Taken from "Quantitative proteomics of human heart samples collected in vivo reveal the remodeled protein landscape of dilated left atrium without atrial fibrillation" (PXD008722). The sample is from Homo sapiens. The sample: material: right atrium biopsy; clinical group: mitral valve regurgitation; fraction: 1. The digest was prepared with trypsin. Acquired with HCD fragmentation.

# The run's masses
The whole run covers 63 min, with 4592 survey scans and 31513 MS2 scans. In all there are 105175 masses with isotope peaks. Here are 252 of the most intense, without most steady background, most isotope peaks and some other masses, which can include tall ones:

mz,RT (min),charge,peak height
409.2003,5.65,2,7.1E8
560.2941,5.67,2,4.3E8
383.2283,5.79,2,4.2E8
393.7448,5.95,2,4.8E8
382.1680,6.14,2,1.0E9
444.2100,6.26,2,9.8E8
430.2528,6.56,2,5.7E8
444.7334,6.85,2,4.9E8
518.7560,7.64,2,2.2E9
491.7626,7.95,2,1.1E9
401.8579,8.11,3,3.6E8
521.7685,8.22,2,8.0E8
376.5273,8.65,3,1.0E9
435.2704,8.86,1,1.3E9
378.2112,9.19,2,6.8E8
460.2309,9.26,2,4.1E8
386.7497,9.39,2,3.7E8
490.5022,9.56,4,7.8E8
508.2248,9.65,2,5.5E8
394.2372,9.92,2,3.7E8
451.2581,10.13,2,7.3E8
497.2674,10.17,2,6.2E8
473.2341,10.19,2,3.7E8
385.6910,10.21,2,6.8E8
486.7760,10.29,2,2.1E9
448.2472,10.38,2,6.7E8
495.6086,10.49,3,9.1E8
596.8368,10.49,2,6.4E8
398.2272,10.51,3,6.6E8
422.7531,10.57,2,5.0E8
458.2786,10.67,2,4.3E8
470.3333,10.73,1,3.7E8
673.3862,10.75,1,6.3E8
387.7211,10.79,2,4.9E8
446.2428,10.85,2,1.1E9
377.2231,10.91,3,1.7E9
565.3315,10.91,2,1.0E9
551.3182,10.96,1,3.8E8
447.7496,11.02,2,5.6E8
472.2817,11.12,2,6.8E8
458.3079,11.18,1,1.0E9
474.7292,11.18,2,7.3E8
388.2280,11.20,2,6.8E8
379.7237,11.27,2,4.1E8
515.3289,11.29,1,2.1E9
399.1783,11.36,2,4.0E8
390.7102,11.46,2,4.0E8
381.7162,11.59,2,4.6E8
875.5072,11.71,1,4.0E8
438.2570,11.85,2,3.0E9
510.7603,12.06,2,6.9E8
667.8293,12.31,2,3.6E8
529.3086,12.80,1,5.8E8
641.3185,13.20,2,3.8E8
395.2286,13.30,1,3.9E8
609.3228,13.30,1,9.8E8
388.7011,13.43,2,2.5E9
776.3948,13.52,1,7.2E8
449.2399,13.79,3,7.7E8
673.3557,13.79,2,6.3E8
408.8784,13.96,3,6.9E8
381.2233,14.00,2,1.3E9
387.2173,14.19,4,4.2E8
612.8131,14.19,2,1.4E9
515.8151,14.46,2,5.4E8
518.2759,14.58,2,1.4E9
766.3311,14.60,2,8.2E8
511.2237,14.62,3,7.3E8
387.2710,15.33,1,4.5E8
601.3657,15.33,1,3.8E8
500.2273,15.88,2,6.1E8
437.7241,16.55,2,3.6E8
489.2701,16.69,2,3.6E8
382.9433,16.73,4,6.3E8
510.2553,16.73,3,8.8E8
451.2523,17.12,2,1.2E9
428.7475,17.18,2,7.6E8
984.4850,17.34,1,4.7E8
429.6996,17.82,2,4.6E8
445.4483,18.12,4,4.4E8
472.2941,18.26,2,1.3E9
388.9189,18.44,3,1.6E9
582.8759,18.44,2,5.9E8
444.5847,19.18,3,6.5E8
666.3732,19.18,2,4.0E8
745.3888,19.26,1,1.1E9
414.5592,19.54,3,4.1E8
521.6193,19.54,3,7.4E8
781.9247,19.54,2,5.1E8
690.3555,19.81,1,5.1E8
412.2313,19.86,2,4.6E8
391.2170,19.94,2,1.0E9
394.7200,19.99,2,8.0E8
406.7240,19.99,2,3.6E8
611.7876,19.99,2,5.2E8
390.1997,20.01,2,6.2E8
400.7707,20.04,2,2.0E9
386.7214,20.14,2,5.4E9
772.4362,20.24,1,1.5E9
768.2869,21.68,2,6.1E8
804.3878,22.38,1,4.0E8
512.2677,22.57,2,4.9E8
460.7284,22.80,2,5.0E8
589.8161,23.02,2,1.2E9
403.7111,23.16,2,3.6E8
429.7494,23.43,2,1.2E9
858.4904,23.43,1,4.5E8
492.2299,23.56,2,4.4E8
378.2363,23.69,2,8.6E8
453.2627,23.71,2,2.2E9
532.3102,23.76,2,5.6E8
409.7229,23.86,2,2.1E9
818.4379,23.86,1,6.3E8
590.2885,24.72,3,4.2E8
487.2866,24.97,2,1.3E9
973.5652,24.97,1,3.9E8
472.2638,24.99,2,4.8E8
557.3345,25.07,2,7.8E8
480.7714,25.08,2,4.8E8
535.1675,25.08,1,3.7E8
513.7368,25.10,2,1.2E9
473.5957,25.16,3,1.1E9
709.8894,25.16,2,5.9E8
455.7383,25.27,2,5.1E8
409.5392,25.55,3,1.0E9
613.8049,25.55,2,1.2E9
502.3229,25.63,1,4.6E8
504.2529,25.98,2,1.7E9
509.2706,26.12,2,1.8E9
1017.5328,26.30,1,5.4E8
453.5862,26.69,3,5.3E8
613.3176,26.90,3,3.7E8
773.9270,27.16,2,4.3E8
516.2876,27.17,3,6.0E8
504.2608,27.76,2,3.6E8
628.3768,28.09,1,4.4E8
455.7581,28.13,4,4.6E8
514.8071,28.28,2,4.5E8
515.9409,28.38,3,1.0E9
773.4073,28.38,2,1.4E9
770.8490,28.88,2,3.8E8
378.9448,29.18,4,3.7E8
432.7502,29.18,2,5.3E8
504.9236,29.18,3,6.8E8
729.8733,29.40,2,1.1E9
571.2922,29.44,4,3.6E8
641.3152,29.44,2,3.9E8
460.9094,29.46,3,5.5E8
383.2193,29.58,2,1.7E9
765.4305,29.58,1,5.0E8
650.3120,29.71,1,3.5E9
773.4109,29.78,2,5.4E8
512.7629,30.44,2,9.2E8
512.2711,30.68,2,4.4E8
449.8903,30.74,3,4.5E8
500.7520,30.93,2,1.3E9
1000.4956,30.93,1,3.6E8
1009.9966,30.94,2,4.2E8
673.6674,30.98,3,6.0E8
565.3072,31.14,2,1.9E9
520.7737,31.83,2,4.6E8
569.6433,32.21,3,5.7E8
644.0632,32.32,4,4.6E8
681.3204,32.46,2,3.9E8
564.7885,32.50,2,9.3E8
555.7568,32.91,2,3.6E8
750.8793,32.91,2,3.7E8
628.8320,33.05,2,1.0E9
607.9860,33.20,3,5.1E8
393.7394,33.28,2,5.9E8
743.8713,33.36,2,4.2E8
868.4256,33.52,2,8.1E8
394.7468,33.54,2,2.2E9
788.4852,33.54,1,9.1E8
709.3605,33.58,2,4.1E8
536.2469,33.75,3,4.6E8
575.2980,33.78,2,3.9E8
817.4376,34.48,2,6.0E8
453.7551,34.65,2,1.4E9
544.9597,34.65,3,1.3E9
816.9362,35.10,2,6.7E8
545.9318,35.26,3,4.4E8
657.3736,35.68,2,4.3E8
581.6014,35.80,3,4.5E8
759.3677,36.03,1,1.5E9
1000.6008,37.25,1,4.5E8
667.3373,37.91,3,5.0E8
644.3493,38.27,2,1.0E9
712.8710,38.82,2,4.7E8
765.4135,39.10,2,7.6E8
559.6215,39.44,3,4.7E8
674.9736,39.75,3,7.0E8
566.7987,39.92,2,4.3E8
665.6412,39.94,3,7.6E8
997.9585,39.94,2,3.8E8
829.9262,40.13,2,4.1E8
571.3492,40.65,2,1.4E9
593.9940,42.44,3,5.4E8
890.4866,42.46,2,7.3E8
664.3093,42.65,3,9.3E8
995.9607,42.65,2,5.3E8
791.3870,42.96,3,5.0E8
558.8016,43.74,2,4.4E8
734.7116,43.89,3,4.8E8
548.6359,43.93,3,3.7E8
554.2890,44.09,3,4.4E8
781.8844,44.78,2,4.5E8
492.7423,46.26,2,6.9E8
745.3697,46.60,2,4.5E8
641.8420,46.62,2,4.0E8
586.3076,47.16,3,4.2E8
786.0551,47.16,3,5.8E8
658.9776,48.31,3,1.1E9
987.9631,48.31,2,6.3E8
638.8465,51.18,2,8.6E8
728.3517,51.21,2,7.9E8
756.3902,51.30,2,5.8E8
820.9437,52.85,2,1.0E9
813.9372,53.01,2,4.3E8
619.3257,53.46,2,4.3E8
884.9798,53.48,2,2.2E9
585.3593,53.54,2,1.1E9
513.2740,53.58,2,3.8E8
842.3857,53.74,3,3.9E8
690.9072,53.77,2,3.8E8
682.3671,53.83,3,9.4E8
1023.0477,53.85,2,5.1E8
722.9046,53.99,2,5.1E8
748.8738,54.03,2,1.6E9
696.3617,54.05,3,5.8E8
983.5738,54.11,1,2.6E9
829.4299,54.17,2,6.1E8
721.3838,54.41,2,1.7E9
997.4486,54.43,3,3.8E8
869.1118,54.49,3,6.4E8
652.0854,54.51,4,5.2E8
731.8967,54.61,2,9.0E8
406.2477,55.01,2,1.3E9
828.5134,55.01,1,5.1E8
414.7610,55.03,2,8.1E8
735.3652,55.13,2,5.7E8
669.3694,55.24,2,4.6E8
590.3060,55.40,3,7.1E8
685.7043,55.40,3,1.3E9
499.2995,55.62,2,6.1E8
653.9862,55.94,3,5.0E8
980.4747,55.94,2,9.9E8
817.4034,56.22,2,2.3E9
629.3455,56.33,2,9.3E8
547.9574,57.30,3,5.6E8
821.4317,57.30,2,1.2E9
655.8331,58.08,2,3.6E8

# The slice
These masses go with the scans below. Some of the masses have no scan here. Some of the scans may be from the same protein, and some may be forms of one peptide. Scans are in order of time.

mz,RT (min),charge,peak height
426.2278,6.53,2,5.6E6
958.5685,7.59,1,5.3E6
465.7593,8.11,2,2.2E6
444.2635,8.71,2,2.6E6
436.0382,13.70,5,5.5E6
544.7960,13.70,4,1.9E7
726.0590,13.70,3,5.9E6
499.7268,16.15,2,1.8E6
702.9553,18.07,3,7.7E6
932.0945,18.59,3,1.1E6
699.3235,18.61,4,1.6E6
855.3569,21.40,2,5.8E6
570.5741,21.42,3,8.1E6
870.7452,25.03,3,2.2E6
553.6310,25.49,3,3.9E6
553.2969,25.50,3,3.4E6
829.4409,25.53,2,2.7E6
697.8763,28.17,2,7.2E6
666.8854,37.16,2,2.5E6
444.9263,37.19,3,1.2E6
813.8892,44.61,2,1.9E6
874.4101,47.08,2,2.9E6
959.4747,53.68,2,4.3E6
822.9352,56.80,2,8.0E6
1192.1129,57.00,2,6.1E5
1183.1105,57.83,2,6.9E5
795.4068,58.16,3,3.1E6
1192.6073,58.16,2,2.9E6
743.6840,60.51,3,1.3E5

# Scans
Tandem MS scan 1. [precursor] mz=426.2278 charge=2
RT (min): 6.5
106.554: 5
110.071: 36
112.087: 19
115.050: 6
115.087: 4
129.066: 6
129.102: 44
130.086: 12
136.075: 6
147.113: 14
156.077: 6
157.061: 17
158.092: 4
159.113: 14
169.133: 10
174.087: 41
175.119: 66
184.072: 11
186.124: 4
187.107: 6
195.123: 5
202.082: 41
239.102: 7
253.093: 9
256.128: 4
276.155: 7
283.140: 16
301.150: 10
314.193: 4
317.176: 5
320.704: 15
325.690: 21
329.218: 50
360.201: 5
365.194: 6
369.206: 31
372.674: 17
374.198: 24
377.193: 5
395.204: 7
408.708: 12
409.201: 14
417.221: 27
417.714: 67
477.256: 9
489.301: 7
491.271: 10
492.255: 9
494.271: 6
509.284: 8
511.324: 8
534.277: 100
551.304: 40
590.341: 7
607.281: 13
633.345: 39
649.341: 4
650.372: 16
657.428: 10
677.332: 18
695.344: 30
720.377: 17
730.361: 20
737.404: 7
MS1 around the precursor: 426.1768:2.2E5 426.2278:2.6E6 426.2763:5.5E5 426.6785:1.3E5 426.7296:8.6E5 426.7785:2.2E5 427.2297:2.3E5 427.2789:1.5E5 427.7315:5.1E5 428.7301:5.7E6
Fragment matches: 175.12 (y1); 551.30 (y4); 276.16 (y4++); 650.37 (y5); 325.69 (y5++); 737.40 (y6); 369.21 (y6++); 202.08 (b2); 301.15 (b3); 677.33 (b6); 158.09 (y1-NH3); 314.19 (y2-NH3); 477.26 (y3-NH3); 534.28 (y4-NH3); 633.35 (y5-NH3); 317.18 (y5-NH3++); 720.38 (y6-NH3); 360.20 (y6-H2O++); 184.07 (b2-H2O); 283.14 (b3-H2O); 174.09 (a2); 649.34 (a6); 417.22 (p-H2O++); 417.71 (p-NH3++); 159.11 (int(SV-CO)); 187.11 (int(SV)); 377.19 (int(GYR)); 112.09 (imm(R-NH3)); 136.08 (imm(Y))
Candidate peptides:
1) NSVGYRR, 90%
Source protein: Junctional adhesion molecule B (JAM2, P57087)

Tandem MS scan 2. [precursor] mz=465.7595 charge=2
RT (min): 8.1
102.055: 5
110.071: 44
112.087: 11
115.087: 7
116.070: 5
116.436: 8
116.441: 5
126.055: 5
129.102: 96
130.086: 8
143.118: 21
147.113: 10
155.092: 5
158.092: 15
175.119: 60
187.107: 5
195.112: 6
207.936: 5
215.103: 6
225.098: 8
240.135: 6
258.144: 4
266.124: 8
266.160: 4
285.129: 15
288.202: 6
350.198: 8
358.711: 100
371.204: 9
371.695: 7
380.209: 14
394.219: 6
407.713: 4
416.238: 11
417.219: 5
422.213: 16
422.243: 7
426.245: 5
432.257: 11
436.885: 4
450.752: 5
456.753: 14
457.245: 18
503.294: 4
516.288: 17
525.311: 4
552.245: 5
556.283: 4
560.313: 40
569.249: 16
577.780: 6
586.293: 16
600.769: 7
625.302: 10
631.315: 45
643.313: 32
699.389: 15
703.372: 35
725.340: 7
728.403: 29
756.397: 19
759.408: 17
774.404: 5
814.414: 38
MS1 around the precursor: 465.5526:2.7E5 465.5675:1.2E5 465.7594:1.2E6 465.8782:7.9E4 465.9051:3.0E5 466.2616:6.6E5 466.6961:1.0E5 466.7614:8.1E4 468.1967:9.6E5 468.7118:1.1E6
Fragment matches: 175.12 (y1); 288.20 (y2); 432.26 (y4); 503.29 (y5); 560.31 (y6); 358.71 (y7++); 215.10 (b2); 371.20 (b3); 556.28 (b6); 643.31 (b7); 756.40 (b8); 158.09 (y1-NH3); 699.39 (y7-NH3); 350.20 (y7-NH3++); 814.41 (y8-NH3); 407.71 (y8-NH3++); 625.30 (b7-H2O); 187.11 (a2); 728.40 (a8); 456.75 (p-H2O++); 457.25 (p-NH3++); 240.14 (int(GSI-H2O)); 258.14 (int(GSI)); 112.09 (imm(R-NH3))
Candidate peptides:
1) VDRGAGSIR, 99%
Source protein: ATPase inhibitor, mitochondrial (ATP5IF1, Q9UII2)

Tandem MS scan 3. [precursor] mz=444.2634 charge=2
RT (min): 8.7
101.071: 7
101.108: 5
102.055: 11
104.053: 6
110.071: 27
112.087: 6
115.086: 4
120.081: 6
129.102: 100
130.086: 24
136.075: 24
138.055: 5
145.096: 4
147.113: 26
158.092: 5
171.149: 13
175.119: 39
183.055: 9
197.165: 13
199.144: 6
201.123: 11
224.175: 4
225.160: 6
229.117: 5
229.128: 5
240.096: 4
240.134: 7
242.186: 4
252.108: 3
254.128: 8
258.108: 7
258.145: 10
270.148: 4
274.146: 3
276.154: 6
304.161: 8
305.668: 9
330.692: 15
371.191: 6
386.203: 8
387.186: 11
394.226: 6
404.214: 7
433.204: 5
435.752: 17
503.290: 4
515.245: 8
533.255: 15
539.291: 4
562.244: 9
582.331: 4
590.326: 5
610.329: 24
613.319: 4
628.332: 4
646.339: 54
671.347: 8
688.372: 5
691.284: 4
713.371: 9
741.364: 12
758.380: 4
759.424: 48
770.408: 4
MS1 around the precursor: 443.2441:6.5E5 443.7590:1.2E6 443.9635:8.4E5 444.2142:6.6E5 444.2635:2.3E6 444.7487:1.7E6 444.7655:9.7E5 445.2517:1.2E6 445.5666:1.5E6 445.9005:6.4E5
Fragment matches: 147.11 (y1); 276.15 (y2); 404.21 (y3); 533.26 (y4); 646.34 (y5); 759.42 (y6); 242.19 (b2); 129.10 (y1-H2O); 130.09 (y1-NH3); 258.15 (y2-H2O); 386.20 (y3-H2O); 387.19 (y3-NH3); 515.25 (y4-H2O); 628.33 (y5-H2O); 224.18 (b2-H2O); 225.16 (b2-NH3); 101.11 (a1); 435.75 (p-NH3++); 371.19 (int(LEQ)); 101.07 (imm(Q)); 102.06 (imm(E))
Candidate peptides:
1) KLLEQEK, 95%
Source protein: Filamin-A-interacting protein 1 (FILIP1, Q7Z7B0) (or a close relative)

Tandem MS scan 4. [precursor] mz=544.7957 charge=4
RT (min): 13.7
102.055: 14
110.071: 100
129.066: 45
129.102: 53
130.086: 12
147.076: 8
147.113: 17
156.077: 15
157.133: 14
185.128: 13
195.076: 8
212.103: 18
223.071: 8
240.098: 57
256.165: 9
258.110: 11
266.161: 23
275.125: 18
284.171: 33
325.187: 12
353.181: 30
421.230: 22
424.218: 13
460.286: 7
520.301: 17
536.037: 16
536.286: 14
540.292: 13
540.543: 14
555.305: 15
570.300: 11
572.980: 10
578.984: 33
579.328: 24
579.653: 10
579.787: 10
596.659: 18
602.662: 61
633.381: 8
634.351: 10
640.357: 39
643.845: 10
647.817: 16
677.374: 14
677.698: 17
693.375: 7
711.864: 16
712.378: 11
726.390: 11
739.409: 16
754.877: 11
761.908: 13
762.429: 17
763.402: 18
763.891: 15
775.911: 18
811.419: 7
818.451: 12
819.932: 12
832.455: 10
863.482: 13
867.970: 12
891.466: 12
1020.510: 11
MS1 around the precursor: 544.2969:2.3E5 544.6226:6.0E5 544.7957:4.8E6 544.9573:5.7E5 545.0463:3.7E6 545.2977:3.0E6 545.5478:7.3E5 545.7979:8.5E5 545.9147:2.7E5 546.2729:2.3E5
Fragment matches: 147.11 (y1); 284.17 (y2); 421.23 (y3); 520.30 (y4); 633.38 (y5); 762.43 (y6); 891.47 (y7); 1020.51 (y8); 647.82 (y10++); 711.86 (y11++); 775.91 (y12++); 832.46 (y13++); 555.31 (y13+++); 867.97 (y14++); 578.98 (y14+++); 602.66 (y15+++); 640.36 (y16+++); 258.11 (b2); 129.10 (y1-H2O); 130.09 (y1-NH3); 266.16 (y2-H2O); 240.10 (b2-H2O); 353.18 (b3-H2O); 424.22 (b4-H2O); 634.35 (b11-H2O++); 819.93 (b14-H2O++); 102.06 (a1); 540.29 (p-H2O++++); 540.54 (p-NH3++++); 157.13 (int(LA-CO)); 185.13 (int(LA)); 256.17 (int(LAA)); 275.13 (int(HH)); 110.07 (imm(H))
Candidate peptides:
1) EQLAALKKHHEEEIVHHK, 99%
Source protein: ATPase inhibitor, mitochondrial (ATP5IF1, Q9UII2)

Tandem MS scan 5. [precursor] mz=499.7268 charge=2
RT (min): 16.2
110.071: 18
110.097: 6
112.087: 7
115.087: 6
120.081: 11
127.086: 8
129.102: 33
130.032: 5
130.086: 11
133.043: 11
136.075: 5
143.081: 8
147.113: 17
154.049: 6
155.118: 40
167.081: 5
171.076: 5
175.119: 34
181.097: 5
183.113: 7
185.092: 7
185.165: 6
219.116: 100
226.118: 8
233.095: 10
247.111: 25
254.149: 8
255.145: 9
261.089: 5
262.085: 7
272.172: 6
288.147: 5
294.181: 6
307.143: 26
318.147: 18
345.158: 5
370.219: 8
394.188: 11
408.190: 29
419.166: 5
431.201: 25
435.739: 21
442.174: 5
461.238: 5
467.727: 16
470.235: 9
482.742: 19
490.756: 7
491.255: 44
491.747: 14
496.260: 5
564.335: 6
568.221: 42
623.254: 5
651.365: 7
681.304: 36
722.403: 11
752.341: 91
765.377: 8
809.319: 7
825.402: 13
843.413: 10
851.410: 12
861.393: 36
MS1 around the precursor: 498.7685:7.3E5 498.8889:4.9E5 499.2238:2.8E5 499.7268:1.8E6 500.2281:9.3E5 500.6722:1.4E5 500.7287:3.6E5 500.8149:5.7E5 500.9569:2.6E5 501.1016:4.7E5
Fragment matches: 147.11 (y1); 307.14 (y2); 408.19 (y3); 568.22 (y4); 681.30 (y5); 752.34 (y6); 851.41 (y7); 247.11 (b2); 318.15 (b3); 129.10 (y1-H2O); 130.09 (y1-NH3); 183.11 (b2-CH4SO); 254.15 (b3-CH4SO); 219.12 (a2); 467.73 (p-CH4SO++); 262.09 (int(C[+57.0215]T)); 345.16 (int(ALC[+57.0215])); 133.04 (imm(C(cam)))
Candidate peptides:
1) M[+15.9949]VALC[+57.0215]TC[+57.0215]K, 99%
Source protein: CDGSH iron-sulfur domain-containing protein 3, mitochondrial (CISD3, P0C7P0)

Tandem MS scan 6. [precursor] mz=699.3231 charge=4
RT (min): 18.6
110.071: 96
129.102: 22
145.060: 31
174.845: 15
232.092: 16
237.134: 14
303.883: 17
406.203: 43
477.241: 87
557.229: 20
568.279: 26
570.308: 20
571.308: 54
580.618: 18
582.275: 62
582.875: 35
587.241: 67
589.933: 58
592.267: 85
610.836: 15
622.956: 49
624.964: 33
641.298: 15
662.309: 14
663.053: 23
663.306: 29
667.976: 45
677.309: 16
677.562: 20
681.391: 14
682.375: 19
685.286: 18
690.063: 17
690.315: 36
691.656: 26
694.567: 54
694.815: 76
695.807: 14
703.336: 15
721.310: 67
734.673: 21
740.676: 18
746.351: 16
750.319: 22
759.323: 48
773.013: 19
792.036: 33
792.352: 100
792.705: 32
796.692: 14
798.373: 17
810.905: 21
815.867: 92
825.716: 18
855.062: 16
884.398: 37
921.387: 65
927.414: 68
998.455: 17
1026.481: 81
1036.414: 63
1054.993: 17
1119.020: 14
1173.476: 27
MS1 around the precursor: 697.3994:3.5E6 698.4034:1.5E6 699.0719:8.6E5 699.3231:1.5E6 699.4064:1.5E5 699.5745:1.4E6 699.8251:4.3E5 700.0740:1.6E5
Fragment matches: 406.20 (y4); 477.24 (y5); 592.27 (y6); 721.31 (y7); 792.35 (y8); 921.39 (y9); 1036.41 (y10); 1173.48 (y11); 587.24 (y11++); 759.32 (y14++); 815.87 (y15++); 884.40 (y16++); 589.93 (y16+++); 622.96 (y17+++); 998.46 (y18++); 1054.99 (y19++); 1119.02 (y20++); 746.35 (y20+++); 792.04 (y21+++); 641.30 (y23++++); 663.05 (y24++++); 677.31 (y25++++); 145.06 (b2); 232.09 (b3); 557.23 (b6); 685.29 (b7); 798.37 (b8); 927.41 (b9); 1026.48 (b10); 582.28 (b11++); 703.34 (b13++); 810.91 (b15++); 624.96 (b17+++); 667.98 (b18+++); 691.66 (b19+++); 734.67 (b20+++); 773.01 (b21+++); 796.69 (b22+++); 750.32 (y14-H2O++); 694.57 (p-H2O++++); 237.13 (int(VH)); 110.07 (imm(H)); 663.31 (y24++++ isotope); 677.56 (y25++++ isotope); 694.82 (p-H2O++++ isotope)
Candidate peptides:
1) SGSSTHQLEVHIESKHDEAEDASSGR with an M+1 precursor, 99%
Source protein: Bone morphogenetic protein 10 (BMP10, O95393)

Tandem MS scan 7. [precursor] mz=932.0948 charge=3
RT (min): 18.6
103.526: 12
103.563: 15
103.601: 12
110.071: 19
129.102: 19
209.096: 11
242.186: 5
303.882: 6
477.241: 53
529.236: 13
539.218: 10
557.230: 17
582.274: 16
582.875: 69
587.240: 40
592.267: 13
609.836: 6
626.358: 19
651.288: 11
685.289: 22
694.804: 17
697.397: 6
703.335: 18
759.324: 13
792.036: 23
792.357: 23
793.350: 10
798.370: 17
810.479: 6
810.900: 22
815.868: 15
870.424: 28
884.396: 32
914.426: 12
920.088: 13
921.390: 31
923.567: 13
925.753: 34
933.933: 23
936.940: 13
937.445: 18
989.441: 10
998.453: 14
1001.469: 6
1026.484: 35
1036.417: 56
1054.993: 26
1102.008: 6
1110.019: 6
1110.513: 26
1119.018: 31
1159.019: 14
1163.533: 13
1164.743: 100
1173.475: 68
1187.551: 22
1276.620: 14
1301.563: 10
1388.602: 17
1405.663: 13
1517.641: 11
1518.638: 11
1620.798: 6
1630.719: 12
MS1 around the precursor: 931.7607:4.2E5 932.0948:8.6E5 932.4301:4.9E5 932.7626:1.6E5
Fragment matches: 477.24 (y5); 592.27 (y6); 921.39 (y9); 1036.42 (y10); 1173.48 (y11); 587.24 (y11++); 1301.56 (y12); 651.29 (y12++); 1388.60 (y13); 694.80 (y13++); 1517.64 (y14); 759.32 (y14++); 1630.72 (y15); 815.87 (y15++); 884.40 (y16++); 933.93 (y17++); 998.45 (y18++); 1054.99 (y19++); 1119.02 (y20++); 1187.55 (y21++); 557.23 (b6); 685.29 (b7); 798.37 (b8); 1026.48 (b10); 1163.53 (b11); 582.27 (b11++); 1276.62 (b12); 1405.66 (b13); 703.34 (b13++); 1620.80 (b15); 810.90 (b15++); 936.94 (b17++); 1001.47 (b18++); 1159.02 (b21++); 989.44 (y18-H2O++); 1110.02 (y20-H2O++); 1110.51 (y20-NH3++); 539.22 (b6-H2O); 870.42 (b16-H2O++); 529.24 (a6); 925.75 (p-H2O+++); 110.07 (imm(H)); 937.45 (b17++ isotope); 1518.64 (y14 isotope)
Candidate peptides:
1) SGSSTHQLEVHIESKHDEAEDASSGR with an M+1 precursor, 99%
Source protein: Bone morphogenetic protein 10 (BMP10, O95393)

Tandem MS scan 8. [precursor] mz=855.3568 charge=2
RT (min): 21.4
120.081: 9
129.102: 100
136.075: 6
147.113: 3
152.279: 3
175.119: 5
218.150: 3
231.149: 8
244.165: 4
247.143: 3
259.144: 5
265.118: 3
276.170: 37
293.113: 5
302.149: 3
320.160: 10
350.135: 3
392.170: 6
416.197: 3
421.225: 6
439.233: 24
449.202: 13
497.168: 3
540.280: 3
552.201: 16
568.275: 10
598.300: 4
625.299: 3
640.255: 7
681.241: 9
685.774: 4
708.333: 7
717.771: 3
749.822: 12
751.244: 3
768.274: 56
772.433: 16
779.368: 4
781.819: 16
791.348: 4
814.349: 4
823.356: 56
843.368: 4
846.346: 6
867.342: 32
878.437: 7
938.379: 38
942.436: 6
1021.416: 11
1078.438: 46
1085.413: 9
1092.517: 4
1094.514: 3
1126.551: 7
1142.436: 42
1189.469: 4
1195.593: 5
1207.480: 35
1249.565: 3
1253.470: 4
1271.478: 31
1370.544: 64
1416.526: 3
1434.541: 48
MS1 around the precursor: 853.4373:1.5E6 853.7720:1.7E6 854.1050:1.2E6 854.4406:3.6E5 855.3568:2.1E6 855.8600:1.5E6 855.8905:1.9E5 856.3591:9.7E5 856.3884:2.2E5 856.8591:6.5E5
Fragment matches: 175.12 (y1); 392.17 (y3); 552.20 (y4); 681.24 (y5); 768.27 (y6); 867.34 (y7); 938.38 (y8); 1085.41 (y9); 1142.44 (y10); 1271.48 (y11); 1434.54 (y12); 717.77 (y12++); 781.82 (y13++); 276.17 (b2); 439.23 (b3); 568.28 (b4); 625.30 (b5); 843.37 (b7); 942.44 (b8); 751.24 (y6-NH3); 1021.42 (y9-CH4SO); 1078.44 (y10-CH4SO); 1207.48 (y11-CH4SO); 1253.47 (y11-H2O); 1370.54 (y12-CH4SO); 1416.53 (y12-H2O); 685.77 (y12-CH4SO++); 749.82 (y13-CH4SO++); 259.14 (b2-NH3); 421.23 (b3-H2O); 708.33 (b6-CH4SO); 779.37 (b7-CH4SO); 878.44 (b8-CH4SO); 1094.51 (b10-CH4SO); 540.28 (a4); 823.36 (p-CH4SO++); 846.35 (p-H2O++); 265.12 (int(YE-CO)); 293.11 (int(YE)); 350.14 (int(YEG)); 497.17 (int(YEGM[+15.9949])); 120.08 (imm(F)); 136.08 (imm(Y))
Candidate peptides:
1) FKYEGM[+15.9949]AVSEC[+57.0215]GC[+57.0215]R, 99%
Source protein: Bone morphogenetic protein 10 (BMP10, O95393)

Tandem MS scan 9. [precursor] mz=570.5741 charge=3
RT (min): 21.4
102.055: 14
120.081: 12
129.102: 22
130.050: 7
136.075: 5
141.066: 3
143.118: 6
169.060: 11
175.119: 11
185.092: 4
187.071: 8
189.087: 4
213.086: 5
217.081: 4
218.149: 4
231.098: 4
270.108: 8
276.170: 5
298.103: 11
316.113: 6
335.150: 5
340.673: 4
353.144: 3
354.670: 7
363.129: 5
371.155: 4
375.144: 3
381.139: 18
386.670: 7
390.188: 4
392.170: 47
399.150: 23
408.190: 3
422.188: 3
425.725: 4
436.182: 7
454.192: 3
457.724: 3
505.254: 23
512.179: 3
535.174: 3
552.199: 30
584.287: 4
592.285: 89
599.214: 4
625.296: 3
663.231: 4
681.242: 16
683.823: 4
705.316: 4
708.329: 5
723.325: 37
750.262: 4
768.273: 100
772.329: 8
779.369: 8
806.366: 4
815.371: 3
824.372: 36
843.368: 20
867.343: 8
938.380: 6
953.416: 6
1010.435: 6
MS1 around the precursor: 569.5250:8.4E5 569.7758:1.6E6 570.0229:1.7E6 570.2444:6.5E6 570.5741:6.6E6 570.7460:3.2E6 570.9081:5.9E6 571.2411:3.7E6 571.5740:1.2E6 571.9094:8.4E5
The same neutral mass as scan 8, in a different charge state and at about the same time. The peaks in common include scan 8's b7, y1, y3, y4, y5, y6, y7 and y8.
Fragment matches: 175.12 (y1); 335.15 (y2); 392.17 (y3); 552.20 (y4); 681.24 (y5); 768.27 (y6); 867.34 (y7); 938.38 (y8); 276.17 (b2); 625.30 (b5); 772.33 (b6); 386.67 (b6++); 843.37 (b7); 422.19 (b7++); 375.14 (y3-NH3); 535.17 (y4-NH3); 663.23 (y5-H2O); 750.26 (y6-H2O); 708.33 (b6-CH4SO); 779.37 (b7-CH4SO); 815.37 (a7); 169.06 (int(EG-H2O)); 187.07 (int(EG)); 189.09 (int(SE-CO)); 217.08 (int(SE)); 102.06 (imm(E)); 120.08 (imm(F)); 136.08 (imm(Y))
Candidate peptides:
1) FKYEGM[+15.9949]AVSEC[+57.0215]GC[+57.0215]R, 99%
Source protein: Bone morphogenetic protein 10 (BMP10, O95393)

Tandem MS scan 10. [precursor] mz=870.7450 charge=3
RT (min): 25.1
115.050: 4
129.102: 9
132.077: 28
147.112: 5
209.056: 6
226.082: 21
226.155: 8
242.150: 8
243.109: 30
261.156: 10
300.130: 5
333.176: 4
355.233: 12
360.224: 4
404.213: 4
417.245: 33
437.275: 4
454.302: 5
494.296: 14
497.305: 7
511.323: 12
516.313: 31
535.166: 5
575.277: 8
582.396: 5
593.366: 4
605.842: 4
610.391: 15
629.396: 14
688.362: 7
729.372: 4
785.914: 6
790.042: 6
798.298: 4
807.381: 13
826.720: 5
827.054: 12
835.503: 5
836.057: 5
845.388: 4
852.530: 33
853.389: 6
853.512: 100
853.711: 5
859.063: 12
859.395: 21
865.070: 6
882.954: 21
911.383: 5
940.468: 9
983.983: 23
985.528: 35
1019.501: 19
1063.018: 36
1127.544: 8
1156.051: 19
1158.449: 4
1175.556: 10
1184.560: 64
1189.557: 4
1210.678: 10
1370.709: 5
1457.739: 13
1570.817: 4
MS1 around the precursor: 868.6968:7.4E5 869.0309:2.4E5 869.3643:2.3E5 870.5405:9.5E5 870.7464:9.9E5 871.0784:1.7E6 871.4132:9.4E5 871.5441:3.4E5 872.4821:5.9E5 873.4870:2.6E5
Fragment matches: 147.11 (y1); 333.18 (y3); 404.21 (y4); 575.28 (y6); 688.36 (y7); 985.53 (y10); 1210.68 (y12); 605.84 (y12++); 1370.71 (y13); 1457.74 (y14); 729.37 (y14++); 1570.82 (y15); 785.91 (y15++); 882.95 (y17++); 940.47 (y18++); 983.98 (y19++); 1019.50 (y20++); 1063.02 (y21++); 1127.54 (y22++); 1156.05 (y23++); 1184.56 (y24++); 790.04 (y24+++); 243.11 (b2); 300.13 (b3); 129.10 (y1-H2O); 1175.56 (y24-H2O++); 226.08 (b2-NH3); 865.07 (p-NH3+++); 115.05 (int(GG)); 226.16 (int(PK))
Candidate peptides:
1) NQGGESASDGHISC[+57.0215]PKPSIIGNAGEK, 99%
Source protein: Filamin-A-interacting protein 1 (FILIP1, Q7Z7B0)

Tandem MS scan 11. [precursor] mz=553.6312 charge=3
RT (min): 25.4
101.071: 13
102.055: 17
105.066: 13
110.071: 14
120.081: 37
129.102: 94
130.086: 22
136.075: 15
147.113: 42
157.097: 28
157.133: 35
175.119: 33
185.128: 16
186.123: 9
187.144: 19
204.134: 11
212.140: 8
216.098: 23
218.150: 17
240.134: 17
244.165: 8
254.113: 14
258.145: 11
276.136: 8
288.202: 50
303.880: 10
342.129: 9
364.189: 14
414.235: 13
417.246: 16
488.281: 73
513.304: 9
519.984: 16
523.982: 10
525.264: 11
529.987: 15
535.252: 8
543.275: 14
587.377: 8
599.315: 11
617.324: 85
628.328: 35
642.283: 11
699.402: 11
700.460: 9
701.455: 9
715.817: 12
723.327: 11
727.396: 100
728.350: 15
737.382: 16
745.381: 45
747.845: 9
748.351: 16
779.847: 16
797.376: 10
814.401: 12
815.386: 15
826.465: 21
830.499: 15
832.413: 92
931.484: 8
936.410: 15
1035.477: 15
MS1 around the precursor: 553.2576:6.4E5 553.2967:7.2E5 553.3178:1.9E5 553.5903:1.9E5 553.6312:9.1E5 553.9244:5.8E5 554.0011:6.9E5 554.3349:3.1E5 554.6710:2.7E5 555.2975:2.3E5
Fragment matches: 175.12 (y1); 288.20 (y2); 417.25 (y3); 488.28 (y4); 617.32 (y5); 745.38 (y6); 832.41 (y7); 931.48 (y8); 737.38 (y13++); 185.13 (b2); 628.33 (b6); 727.40 (b7); 826.47 (b8); 599.32 (y5-H2O); 728.35 (y6-NH3); 364.19 (y6-H2O++); 814.40 (y7-H2O); 815.39 (y7-NH3); 157.13 (a2); 699.40 (a7); 186.12 (int(KG)); 216.10 (int(SQ)); 240.13 (int(EK-H2O)); 258.15 (int(EK)); 414.24 (int(KGEV)); 101.07 (imm(Q)); 102.06 (imm(E))
Candidate peptides:
1) AIEKGEVVSQEAELR with an M+1 precursor, 99%
Source protein: Filamin-A-interacting protein 1 (FILIP1, Q7Z7B0)

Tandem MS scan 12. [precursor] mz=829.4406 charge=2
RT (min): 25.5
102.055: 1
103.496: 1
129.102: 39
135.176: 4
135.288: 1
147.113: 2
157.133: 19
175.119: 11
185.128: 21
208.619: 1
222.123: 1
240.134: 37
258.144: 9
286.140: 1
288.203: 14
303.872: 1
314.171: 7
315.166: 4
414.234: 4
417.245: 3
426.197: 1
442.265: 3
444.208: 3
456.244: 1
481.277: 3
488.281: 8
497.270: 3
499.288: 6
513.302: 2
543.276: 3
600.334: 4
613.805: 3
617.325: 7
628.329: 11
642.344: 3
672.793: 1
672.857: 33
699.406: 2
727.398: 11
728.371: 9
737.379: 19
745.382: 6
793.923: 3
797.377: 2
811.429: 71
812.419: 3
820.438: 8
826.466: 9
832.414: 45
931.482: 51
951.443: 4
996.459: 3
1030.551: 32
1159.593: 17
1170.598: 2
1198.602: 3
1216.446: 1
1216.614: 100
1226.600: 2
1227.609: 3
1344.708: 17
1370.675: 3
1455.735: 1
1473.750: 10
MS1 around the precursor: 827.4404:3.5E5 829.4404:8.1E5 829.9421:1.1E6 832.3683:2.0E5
Fragment matches: 175.12 (y1); 288.20 (y2); 417.25 (y3); 488.28 (y4); 617.33 (y5); 745.38 (y6); 832.41 (y7); 931.48 (y8); 1030.55 (y9); 1159.59 (y10); 1216.61 (y11); 1344.71 (y12); 672.86 (y12++); 1473.75 (y13); 737.38 (y13++); 793.92 (y14++); 185.13 (b2); 314.17 (b3); 442.27 (b4); 499.29 (b5); 628.33 (b6); 727.40 (b7); 826.47 (b8); 1170.60 (b11); 1370.68 (b13); 1198.60 (y11-H2O); 1455.74 (y13-H2O); 481.28 (b5-H2O); 157.13 (a2); 600.33 (a6); 699.41 (a7); 820.44 (p-H2O++); 240.13 (int(EK-H2O)); 258.14 (int(EK)); 286.14 (int(GEV)); 315.17 (int(EKG)); 414.23 (int(KGEV)); 444.21 (int(EKGE)); 102.06 (imm(E))
Candidate peptides:
1) AIEKGEVVSQEAELR, 99%
Source protein: Filamin-A-interacting protein 1 (FILIP1, Q7Z7B0)

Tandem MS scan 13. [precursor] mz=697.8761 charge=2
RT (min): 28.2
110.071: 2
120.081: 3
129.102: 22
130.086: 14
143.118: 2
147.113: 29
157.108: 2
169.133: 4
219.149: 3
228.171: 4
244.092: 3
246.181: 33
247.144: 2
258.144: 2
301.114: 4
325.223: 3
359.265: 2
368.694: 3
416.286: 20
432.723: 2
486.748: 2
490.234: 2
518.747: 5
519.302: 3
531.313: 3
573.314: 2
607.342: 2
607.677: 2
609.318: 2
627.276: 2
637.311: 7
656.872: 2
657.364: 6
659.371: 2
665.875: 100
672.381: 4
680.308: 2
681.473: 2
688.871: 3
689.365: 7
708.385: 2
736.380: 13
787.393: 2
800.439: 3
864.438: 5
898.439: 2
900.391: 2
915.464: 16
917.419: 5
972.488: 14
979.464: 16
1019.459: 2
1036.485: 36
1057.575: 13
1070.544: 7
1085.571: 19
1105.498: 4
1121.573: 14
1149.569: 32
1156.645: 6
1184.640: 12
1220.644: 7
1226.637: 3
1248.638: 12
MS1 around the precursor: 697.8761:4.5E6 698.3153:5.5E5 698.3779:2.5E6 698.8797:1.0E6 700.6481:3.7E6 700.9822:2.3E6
Fragment matches: 147.11 (y1); 246.18 (y2); 359.27 (y3); 416.29 (y4); 531.31 (y5); 659.37 (y6); 637.31 (b5); 736.38 (b6); 368.69 (b6++); 864.44 (b7); 432.72 (b7++); 979.46 (b8); 490.23 (b8++); 1036.49 (b9); 518.75 (b9++); 1149.57 (b10); 1248.64 (b11); 129.10 (y1-H2O); 130.09 (y1-NH3); 228.17 (y2-H2O); 573.31 (b5-CH4SO); 672.38 (b6-CH4SO); 800.44 (b7-CH4SO); 915.46 (b8-CH4SO); 972.49 (b9-CH4SO); 1019.46 (b9-NH3); 1085.57 (b10-CH4SO); 1184.64 (b11-CH4SO); 609.32 (a5); 708.39 (a6); 1121.57 (a10); 1220.64 (a11); 665.88 (p-CH4SO++); 688.87 (p-H2O++); 689.37 (p-NH3++); 244.09 (int(QD)); 301.11 (int(QDG)); 120.08 (imm(F))
Candidate peptides:
1) RFSM[+15.9949]VVQDGIVK, 99%
Source protein: Peroxiredoxin-5, mitochondrial (PRDX5, P30044)

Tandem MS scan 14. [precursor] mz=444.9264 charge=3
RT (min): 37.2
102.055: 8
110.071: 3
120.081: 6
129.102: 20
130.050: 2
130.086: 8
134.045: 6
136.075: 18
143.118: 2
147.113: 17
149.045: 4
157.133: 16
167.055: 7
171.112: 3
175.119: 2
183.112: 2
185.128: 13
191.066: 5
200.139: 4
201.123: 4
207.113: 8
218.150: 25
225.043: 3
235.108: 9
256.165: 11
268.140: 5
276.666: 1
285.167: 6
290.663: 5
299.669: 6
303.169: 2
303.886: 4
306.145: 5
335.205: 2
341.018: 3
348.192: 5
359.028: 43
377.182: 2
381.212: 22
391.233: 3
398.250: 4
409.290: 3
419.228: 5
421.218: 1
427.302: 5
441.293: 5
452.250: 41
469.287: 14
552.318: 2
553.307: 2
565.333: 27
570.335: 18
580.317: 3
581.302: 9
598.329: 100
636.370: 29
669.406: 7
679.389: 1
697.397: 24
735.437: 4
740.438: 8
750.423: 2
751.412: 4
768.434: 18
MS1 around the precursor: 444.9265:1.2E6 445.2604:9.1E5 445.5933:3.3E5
Fragment matches: 147.11 (y1); 218.15 (y2); 381.21 (y3); 452.25 (y4); 565.33 (y5); 636.37 (y6); 735.44 (y7); 285.17 (b2); 398.25 (b3); 469.29 (b4); 598.33 (b5); 299.67 (b5++); 697.40 (b6); 768.43 (b7); 129.10 (y1-H2O); 130.09 (y1-NH3); 200.14 (y2-H2O); 201.12 (y2-NH3); 268.14 (b2-NH3); 580.32 (b5-H2O); 581.30 (b5-NH3); 290.66 (b5-H2O++); 679.39 (b6-H2O); 750.42 (b7-H2O); 751.41 (b7-NH3); 441.29 (a4); 570.34 (a5); 669.41 (a6); 740.44 (a7); 143.12 (int(VA-CO)); 157.13 (int(LA-CO)); 171.11 (int(VA)); 185.13 (int(LA)); 207.11 (int(AY-CO)); 235.11 (int(AY)); 256.17 (int(ALA)); 306.15 (int(AYA)); 348.19 (int(LAY)); 419.23 (int(ALAY)); 102.06 (imm(E)); 136.08 (imm(Y))
Candidate peptides:
1) QRLAEVALAYAK, 99%
Source protein: Delta-aminolevulinic acid dehydratase (ALAD, P13716)

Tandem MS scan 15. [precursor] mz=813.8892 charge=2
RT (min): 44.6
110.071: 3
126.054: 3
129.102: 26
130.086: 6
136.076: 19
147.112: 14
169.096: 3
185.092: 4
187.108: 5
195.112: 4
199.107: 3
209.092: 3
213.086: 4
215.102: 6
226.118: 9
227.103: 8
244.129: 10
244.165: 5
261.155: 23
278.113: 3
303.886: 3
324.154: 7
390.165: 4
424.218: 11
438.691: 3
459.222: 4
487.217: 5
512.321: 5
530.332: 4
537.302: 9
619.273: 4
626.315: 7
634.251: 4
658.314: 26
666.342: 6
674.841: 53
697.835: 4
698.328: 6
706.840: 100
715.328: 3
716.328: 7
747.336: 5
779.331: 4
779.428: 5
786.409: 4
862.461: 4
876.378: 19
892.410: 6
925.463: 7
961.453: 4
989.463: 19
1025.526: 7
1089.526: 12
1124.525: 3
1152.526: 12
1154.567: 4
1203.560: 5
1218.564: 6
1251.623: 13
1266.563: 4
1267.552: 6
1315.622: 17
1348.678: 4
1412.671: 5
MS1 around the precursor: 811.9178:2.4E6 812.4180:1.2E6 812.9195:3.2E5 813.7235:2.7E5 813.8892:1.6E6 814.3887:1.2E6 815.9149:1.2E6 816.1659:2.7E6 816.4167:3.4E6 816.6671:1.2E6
Fragment matches: 147.11 (y1); 261.16 (y2); 424.22 (y3); 537.30 (y4); 666.34 (y5); 779.43 (y6); 1089.53 (y8); 1218.56 (y9); 1315.62 (y10); 658.31 (y10++); 1412.67 (y11); 706.84 (y11++); 215.10 (b2); 1203.56 (b10); 129.10 (y1-H2O); 130.09 (y1-NH3); 244.13 (y2-NH3); 862.46 (y7-CH4SO); 1025.53 (y8-CH4SO); 1154.57 (y9-CH4SO); 1251.62 (y10-CH4SO); 626.32 (y10-CH4SO++); 1348.68 (y11-CH4SO); 674.84 (y11-CH4SO++); 697.84 (y11-H2O++); 698.33 (y11-NH3++); 187.11 (a2); 185.09 (int(DP-CO)); 195.11 (int(PP)); 199.11 (int(PE-CO)); 209.09 (int(PE-H2O)); 213.09 (int(DP)); 227.10 (int(PE)); 278.11 (int(YN)); 324.15 (int(PPE)); 390.17 (int(PEY)); 487.22 (int(PPEY)); 634.25 (int(PPEYM[+15.9949])); 747.34 (int(PPEYM[+15.9949]L)); 779.33 (int(PEYM[+15.9949]LE)); 136.08 (imm(Y))
Candidate peptides:
1) VDPPEYM[+15.9949]LELYNK, 99%
Source protein: Bone morphogenetic protein 10 (BMP10, O95393)

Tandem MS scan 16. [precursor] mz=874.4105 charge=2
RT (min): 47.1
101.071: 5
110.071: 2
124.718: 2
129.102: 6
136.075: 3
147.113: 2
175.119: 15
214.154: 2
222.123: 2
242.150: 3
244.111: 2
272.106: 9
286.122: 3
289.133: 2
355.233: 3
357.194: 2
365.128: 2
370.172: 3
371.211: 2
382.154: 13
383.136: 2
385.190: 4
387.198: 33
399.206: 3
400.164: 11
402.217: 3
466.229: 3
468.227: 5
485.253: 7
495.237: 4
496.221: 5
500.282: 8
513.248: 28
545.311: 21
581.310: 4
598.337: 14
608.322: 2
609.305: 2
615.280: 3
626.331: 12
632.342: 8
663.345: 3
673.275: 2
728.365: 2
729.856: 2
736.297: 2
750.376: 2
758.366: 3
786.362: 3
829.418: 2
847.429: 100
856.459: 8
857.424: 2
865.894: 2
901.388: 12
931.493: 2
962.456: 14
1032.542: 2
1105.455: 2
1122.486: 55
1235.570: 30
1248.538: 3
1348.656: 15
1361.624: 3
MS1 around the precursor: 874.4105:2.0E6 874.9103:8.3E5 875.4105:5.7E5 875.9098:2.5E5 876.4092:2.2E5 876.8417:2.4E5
Fragment matches: 175.12 (y1); 387.20 (y3); 500.28 (y4); 663.35 (y5); 750.38 (y6); 847.43 (y7); 962.46 (y8); 1122.49 (y9); 1235.57 (y10); 1348.66 (y11); 272.11 (b2); 400.16 (b3); 513.25 (b4); 626.33 (b5); 786.36 (b6); 901.39 (b7); 1248.54 (b10); 1361.62 (b11); 370.17 (y3-NH3); 829.42 (y7-H2O); 1105.46 (y9-NH3); 729.86 (y12-H2O++); 382.15 (b3-H2O); 383.14 (b3-NH3); 495.24 (b4-H2O); 496.22 (b4-NH3); 608.32 (b5-H2O); 609.31 (b5-NH3); 244.11 (a2); 485.25 (a4); 598.34 (a5); 758.37 (a6); 865.89 (p-NH3++); 214.15 (int(QL-CO)); 242.15 (int(QL)); 355.23 (int(QLI)); 101.07 (imm(Q)); 136.08 (imm(Y))
Candidate peptides:
1) C[+39.9949]KQLIC[+57.0215]DPSYIPDR, 75%
Source protein: Rab GDP dissociation inhibitor alpha (GDI1, P31150), if the peptide is right

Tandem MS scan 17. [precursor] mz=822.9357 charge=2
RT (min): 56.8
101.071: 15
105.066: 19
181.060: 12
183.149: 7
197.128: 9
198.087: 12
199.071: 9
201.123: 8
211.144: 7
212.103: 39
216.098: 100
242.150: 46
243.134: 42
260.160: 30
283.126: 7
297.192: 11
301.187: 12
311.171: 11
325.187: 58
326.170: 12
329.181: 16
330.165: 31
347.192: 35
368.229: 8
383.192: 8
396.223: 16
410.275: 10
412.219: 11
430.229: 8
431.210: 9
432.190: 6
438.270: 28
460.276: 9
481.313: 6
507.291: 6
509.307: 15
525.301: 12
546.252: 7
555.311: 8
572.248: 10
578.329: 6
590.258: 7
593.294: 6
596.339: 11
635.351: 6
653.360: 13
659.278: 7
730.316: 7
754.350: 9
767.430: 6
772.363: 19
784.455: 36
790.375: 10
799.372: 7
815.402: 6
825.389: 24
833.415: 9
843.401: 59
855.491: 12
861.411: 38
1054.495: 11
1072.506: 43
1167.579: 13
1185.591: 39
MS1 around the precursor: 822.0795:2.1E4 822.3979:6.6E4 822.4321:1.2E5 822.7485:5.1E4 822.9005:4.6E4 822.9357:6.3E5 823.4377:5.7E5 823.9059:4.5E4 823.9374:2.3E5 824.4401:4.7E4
Fragment matches: 260.16 (y2); 347.19 (y3); 460.28 (y4); 784.46 (y7); 855.49 (y8); 216.10 (b3); 329.18 (b4); 430.23 (b5); 590.26 (b6); 790.38 (b8); 861.41 (b9); 1072.51 (b11); 1185.59 (b12); 242.15 (y2-H2O); 243.13 (y2-NH3); 330.17 (y3-NH3); 767.43 (y7-NH3); 198.09 (b3-H2O); 311.17 (b4-H2O); 412.22 (b5-H2O); 572.25 (b6-H2O); 659.28 (b7-H2O); 772.36 (b8-H2O); 843.40 (b9-H2O); 1054.50 (b11-H2O); 1167.58 (b12-H2O); 301.19 (a4); 833.42 (a9); 201.12 (int(SL)); 212.10 (int(PN)); 325.19 (int(PNI)); 396.22 (int(LAPN)); 432.19 (int(GLTC[+57.0215])); 438.27 (int(PNII)); 525.30 (int(PNIIS)); 653.36 (int(PNIISQ)); 101.07 (imm(Q))
Candidate peptides:
1) GTGLTC[+57.0215]SLAPNIISQL, 99%
Source protein: Peroxiredoxin-5, mitochondrial (PRDX5, P30044)

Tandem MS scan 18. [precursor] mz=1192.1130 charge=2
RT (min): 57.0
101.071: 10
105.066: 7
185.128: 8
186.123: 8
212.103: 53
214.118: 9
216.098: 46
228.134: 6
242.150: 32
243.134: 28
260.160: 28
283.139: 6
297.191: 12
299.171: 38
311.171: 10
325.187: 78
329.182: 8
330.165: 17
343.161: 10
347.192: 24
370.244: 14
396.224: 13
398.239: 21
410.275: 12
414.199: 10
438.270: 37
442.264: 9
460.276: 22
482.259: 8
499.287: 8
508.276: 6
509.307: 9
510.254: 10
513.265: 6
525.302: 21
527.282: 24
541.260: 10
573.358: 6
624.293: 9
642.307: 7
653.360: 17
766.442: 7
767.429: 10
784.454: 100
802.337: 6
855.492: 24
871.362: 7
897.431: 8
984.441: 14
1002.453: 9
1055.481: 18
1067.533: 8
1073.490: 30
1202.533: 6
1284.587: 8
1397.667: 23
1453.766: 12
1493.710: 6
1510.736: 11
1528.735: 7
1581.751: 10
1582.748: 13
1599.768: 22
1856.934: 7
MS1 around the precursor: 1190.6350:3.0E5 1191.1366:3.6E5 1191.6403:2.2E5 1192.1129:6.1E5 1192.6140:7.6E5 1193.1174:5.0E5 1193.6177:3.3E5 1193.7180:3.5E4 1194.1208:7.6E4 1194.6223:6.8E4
Against scan 17, the neutral mass is about 738.35 Da heavier. Recurring here: that scan's y2, y3, y4, y7 and y8. Moved by the same mass: scan 17's b4 to 1067.53 (b11 here), b8 to 1528.74 (b15 here), b9 to 1599.77 (b16 here).
Fragment matches: 260.16 (y2); 347.19 (y3); 460.28 (y4); 573.36 (y5); 784.45 (y7); 855.49 (y8); 1856.93 (y18); 185.13 (b2); 299.17 (b3); 398.24 (b4); 527.28 (b5); 897.43 (b9); 1067.53 (b11); 1528.74 (b15); 1599.77 (b16); 242.15 (y2-H2O); 243.13 (y2-NH3); 329.18 (y3-H2O); 330.17 (y3-NH3); 442.26 (y4-H2O); 766.44 (y7-H2O); 767.43 (y7-NH3); 510.25 (b5-NH3); 1581.75 (b16-H2O); 1582.75 (b16-NH3); 370.24 (a4); 499.29 (a5); 186.12 (int(NV-CO)); 212.10 (int(PN)); 214.12 (int(NV)); 216.10 (int(SQ)); 228.13 (int(LN)); 283.14 (int(APN)); 325.19 (int(PNI)); 343.16 (int(NVE)); 396.22 (int(LAPN)); 438.27 (int(PNII)); 525.30 (int(PNIIS)); 541.26 (int(PDGTGL)); 653.36 (int(PNIISQ)); 101.07 (imm(Q))
Candidate peptides:
1) ALNVEPDGTGLTC[+57.0215]SLAPNIISQL, 98%
Source protein: Peroxiredoxin-5, mitochondrial (PRDX5, P30044)

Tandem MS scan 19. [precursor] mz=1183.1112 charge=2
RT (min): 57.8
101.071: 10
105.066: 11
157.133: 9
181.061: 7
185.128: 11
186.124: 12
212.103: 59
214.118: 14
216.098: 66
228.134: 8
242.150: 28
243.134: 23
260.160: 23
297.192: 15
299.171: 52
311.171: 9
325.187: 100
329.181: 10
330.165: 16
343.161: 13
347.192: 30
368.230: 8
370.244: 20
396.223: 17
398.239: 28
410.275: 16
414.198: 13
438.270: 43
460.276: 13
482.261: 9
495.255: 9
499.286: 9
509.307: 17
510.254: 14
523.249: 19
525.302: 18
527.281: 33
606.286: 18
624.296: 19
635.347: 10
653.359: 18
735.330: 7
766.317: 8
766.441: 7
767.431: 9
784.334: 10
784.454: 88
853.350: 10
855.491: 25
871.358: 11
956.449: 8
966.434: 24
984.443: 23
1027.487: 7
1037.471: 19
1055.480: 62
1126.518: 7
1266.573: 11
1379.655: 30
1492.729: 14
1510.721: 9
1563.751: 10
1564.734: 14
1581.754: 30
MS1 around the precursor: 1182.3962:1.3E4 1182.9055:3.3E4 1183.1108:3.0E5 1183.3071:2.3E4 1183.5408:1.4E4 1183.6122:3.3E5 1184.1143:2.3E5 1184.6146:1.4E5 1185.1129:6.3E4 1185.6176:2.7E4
Fragment matches: 260.16 (y2); 347.19 (y3); 460.28 (y4); 784.45 (y7); 855.49 (y8); 185.13 (b2); 299.17 (b3); 398.24 (b4); 527.28 (b5); 1510.72 (b15); 1581.75 (b16); 242.15 (y2-H2O); 243.13 (y2-NH3); 329.18 (y3-H2O); 330.17 (y3-NH3); 766.44 (y7-H2O); 767.43 (y7-NH3); 510.25 (b5-NH3); 1563.75 (b16-H2O); 1564.73 (b16-NH3); 157.13 (a2); 370.24 (a4); 499.29 (a5); 216.10 (int(GTG)); 325.19 (int(PNI)); 343.16 (int(NVE)); 396.22 (int(LAPN)); 438.27 (int(PNII)); 523.25 (int(PD[-18.0106]GTGL)); 525.30 (int(PNIIS)); 653.36 (int(PNIISQ)); 101.07 (imm(Q))
Candidate peptides:
1) ALNVEPD[-18.0106]GTGLTC[+57.0215]SLAPNIISQL, 20%
2) ALNVEPDGTGLT[-18.0106]C[+57.0215]SLAPNIISQL, 5%
3) ALNVEPDGT[-18.0106]GLTC[+57.0215]SLAPNIISQL, 5%
Source protein: Peroxiredoxin-5, mitochondrial (PRDX5, P30044), if the peptide is right

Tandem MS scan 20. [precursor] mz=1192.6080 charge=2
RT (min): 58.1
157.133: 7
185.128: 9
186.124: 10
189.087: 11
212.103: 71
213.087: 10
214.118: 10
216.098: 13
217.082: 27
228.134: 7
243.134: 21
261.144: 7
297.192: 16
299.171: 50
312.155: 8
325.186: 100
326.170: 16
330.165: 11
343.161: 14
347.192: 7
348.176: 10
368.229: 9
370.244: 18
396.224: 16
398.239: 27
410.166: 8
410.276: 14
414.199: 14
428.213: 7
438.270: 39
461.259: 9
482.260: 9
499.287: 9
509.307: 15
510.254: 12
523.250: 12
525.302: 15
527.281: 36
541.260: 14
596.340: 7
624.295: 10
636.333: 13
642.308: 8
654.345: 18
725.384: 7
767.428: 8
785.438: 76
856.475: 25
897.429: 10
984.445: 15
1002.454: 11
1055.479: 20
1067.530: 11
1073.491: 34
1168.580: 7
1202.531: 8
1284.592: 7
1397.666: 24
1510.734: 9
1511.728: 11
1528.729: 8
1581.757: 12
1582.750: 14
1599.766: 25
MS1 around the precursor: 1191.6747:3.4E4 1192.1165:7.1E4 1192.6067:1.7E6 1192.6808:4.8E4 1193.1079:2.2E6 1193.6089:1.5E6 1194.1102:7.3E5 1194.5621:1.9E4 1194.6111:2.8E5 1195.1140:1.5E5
Compared with scan 18, the neutral mass is about 0.99 Da heavier. Shared peaks include scan 18's b2, b3, b4, b5, b9, b11, b15 and b16. Shifted by that mass: scan 18's y2 to 261.14, y3 to 348.18, y4 to 461.26, y7 to 785.44, y8 to 856.48.
Fragment matches: 261.14 (y2); 348.18 (y3); 461.26 (y4); 785.44 (y7); 856.48 (y8); 185.13 (b2); 299.17 (b3); 398.24 (b4); 527.28 (b5); 897.43 (b9); 1067.53 (b11); 1168.58 (b12); 1528.73 (b15); 1599.77 (b16); 243.13 (y2-H2O); 330.17 (y3-H2O); 767.43 (y7-H2O); 510.25 (b5-NH3); 1581.76 (b16-H2O); 1582.75 (b16-NH3); 157.13 (a2); 370.24 (a4); 499.29 (a5); 216.10 (int(GTG)); 325.19 (int(PNI)); 326.17 (int(VEP)); 343.16 (int(NVE)); 396.22 (int(LAPN)); 438.27 (int(PNII)); 525.30 (int(PNIIS)); 541.26 (int(PDGTGL)); 654.35 (int(PNIISQ[+0.9840]))
Candidate peptides:
1) ALNVEPDGTGLTC[+57.0215]SLAPNIISQ[+0.9840]L, 95%
Source protein: Peroxiredoxin-5, mitochondrial (PRDX5, P30044)

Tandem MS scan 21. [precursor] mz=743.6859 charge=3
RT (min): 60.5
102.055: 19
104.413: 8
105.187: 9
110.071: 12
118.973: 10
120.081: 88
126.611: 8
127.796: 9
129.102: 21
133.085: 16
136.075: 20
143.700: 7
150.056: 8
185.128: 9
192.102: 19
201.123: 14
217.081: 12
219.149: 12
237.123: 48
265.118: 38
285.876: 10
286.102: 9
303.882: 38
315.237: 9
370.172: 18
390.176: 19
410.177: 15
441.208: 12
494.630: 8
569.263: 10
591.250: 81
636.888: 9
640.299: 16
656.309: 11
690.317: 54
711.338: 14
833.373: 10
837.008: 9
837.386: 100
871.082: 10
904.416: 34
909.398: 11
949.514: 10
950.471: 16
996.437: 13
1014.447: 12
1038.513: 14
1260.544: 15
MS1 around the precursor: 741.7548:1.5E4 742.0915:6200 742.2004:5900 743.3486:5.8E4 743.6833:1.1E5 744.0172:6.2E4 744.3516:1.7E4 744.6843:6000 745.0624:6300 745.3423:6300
Fragment matches: no assignments
Candidate peptides: unassigned

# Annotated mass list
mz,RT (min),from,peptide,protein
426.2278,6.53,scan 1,NSVGYRR,JAM2
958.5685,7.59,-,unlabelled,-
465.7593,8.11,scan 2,VDRGAGSIR,ATP5IF1
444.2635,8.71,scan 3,KLLEQEK,FILIP1 (or a close relative)
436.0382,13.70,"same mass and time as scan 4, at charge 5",EQLAALKKHHEEEIVHHK,ATP5IF1
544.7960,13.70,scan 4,EQLAALKKHHEEEIVHHK,ATP5IF1
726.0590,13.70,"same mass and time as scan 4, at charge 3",EQLAALKKHHEEEIVHHK,ATP5IF1
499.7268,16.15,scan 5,M[+15.9949]VALC[+57.0215]TC[+57.0215]K,CISD3
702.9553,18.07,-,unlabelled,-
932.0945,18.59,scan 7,SGSSTHQLEVHIESKHDEAEDASSGR with an M+1 precursor,BMP10
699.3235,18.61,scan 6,SGSSTHQLEVHIESKHDEAEDASSGR with an M+1 precursor,BMP10
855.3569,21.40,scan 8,FKYEGM[+15.9949]AVSEC[+57.0215]GC[+57.0215]R,BMP10
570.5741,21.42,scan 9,FKYEGM[+15.9949]AVSEC[+57.0215]GC[+57.0215]R,BMP10
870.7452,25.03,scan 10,NQGGESASDGHISC[+57.0215]PKPSIIGNAGEK,FILIP1
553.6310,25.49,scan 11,AIEKGEVVSQEAELR with an M+1 precursor,FILIP1
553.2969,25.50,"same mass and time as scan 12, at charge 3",AIEKGEVVSQEAELR,FILIP1
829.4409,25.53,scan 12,AIEKGEVVSQEAELR,FILIP1
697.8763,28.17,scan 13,RFSM[+15.9949]VVQDGIVK,PRDX5
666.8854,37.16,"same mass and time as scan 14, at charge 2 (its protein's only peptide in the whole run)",QRLAEVALAYAK,ALAD (rests on one peptide)
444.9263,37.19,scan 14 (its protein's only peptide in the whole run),QRLAEVALAYAK,ALAD (rests on one peptide)
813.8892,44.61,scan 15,VDPPEYM[+15.9949]LELYNK,BMP10
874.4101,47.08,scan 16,C[+39.9949]KQLIC[+57.0215]DPSYIPDR (uncertain),"GDI1, if the peptide is right"
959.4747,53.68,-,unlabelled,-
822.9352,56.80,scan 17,GTGLTC[+57.0215]SLAPNIISQL,PRDX5
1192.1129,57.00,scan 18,ALNVEPDGTGLTC[+57.0215]SLAPNIISQL,PRDX5
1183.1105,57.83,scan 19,ALNVEPD[-18.0106]GTGLTC[+57.0215]SLAPNIISQL (only a guess),"PRDX5, if the peptide is right"
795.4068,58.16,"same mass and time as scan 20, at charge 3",ALNVEPDGTGLTC[+57.0215]SLAPNIISQ[+0.9840]L,PRDX5
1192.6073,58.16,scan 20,ALNVEPDGTGLTC[+57.0215]SLAPNIISQ[+0.9840]L,PRDX5
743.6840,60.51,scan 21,unlabelled,-

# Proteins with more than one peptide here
- Scans 2 and 4: 2 peptides of ATPase inhibitor, mitochondrial (ATP5IF1, Q9UII2). These scans cover residues 33-41 and 65-82 of its 106 residues.
- Scans 3, 10, 11 and 12: 3 peptides of Filamin-A-interacting protein 1 (FILIP1, Q7Z7B0). These scans cover residues 5-30, 213-219 and 693-707 of its 1213 residues. 1 of the peptides could also come from a close relative.
- Scans 6, 7, 8, 9 and 15: 3 peptides of Bone morphogenetic protein 10 (BMP10, O95393). These scans cover residues 79-91, 213-238 and 411-424 of its 424 residues.
- Scans 13, 17, 18 and 20: 3 peptides of Peroxiredoxin-5, mitochondrial (PRDX5, P30044). These scans cover residues 180-214 of its 214 residues. Scan 19 may belong here too.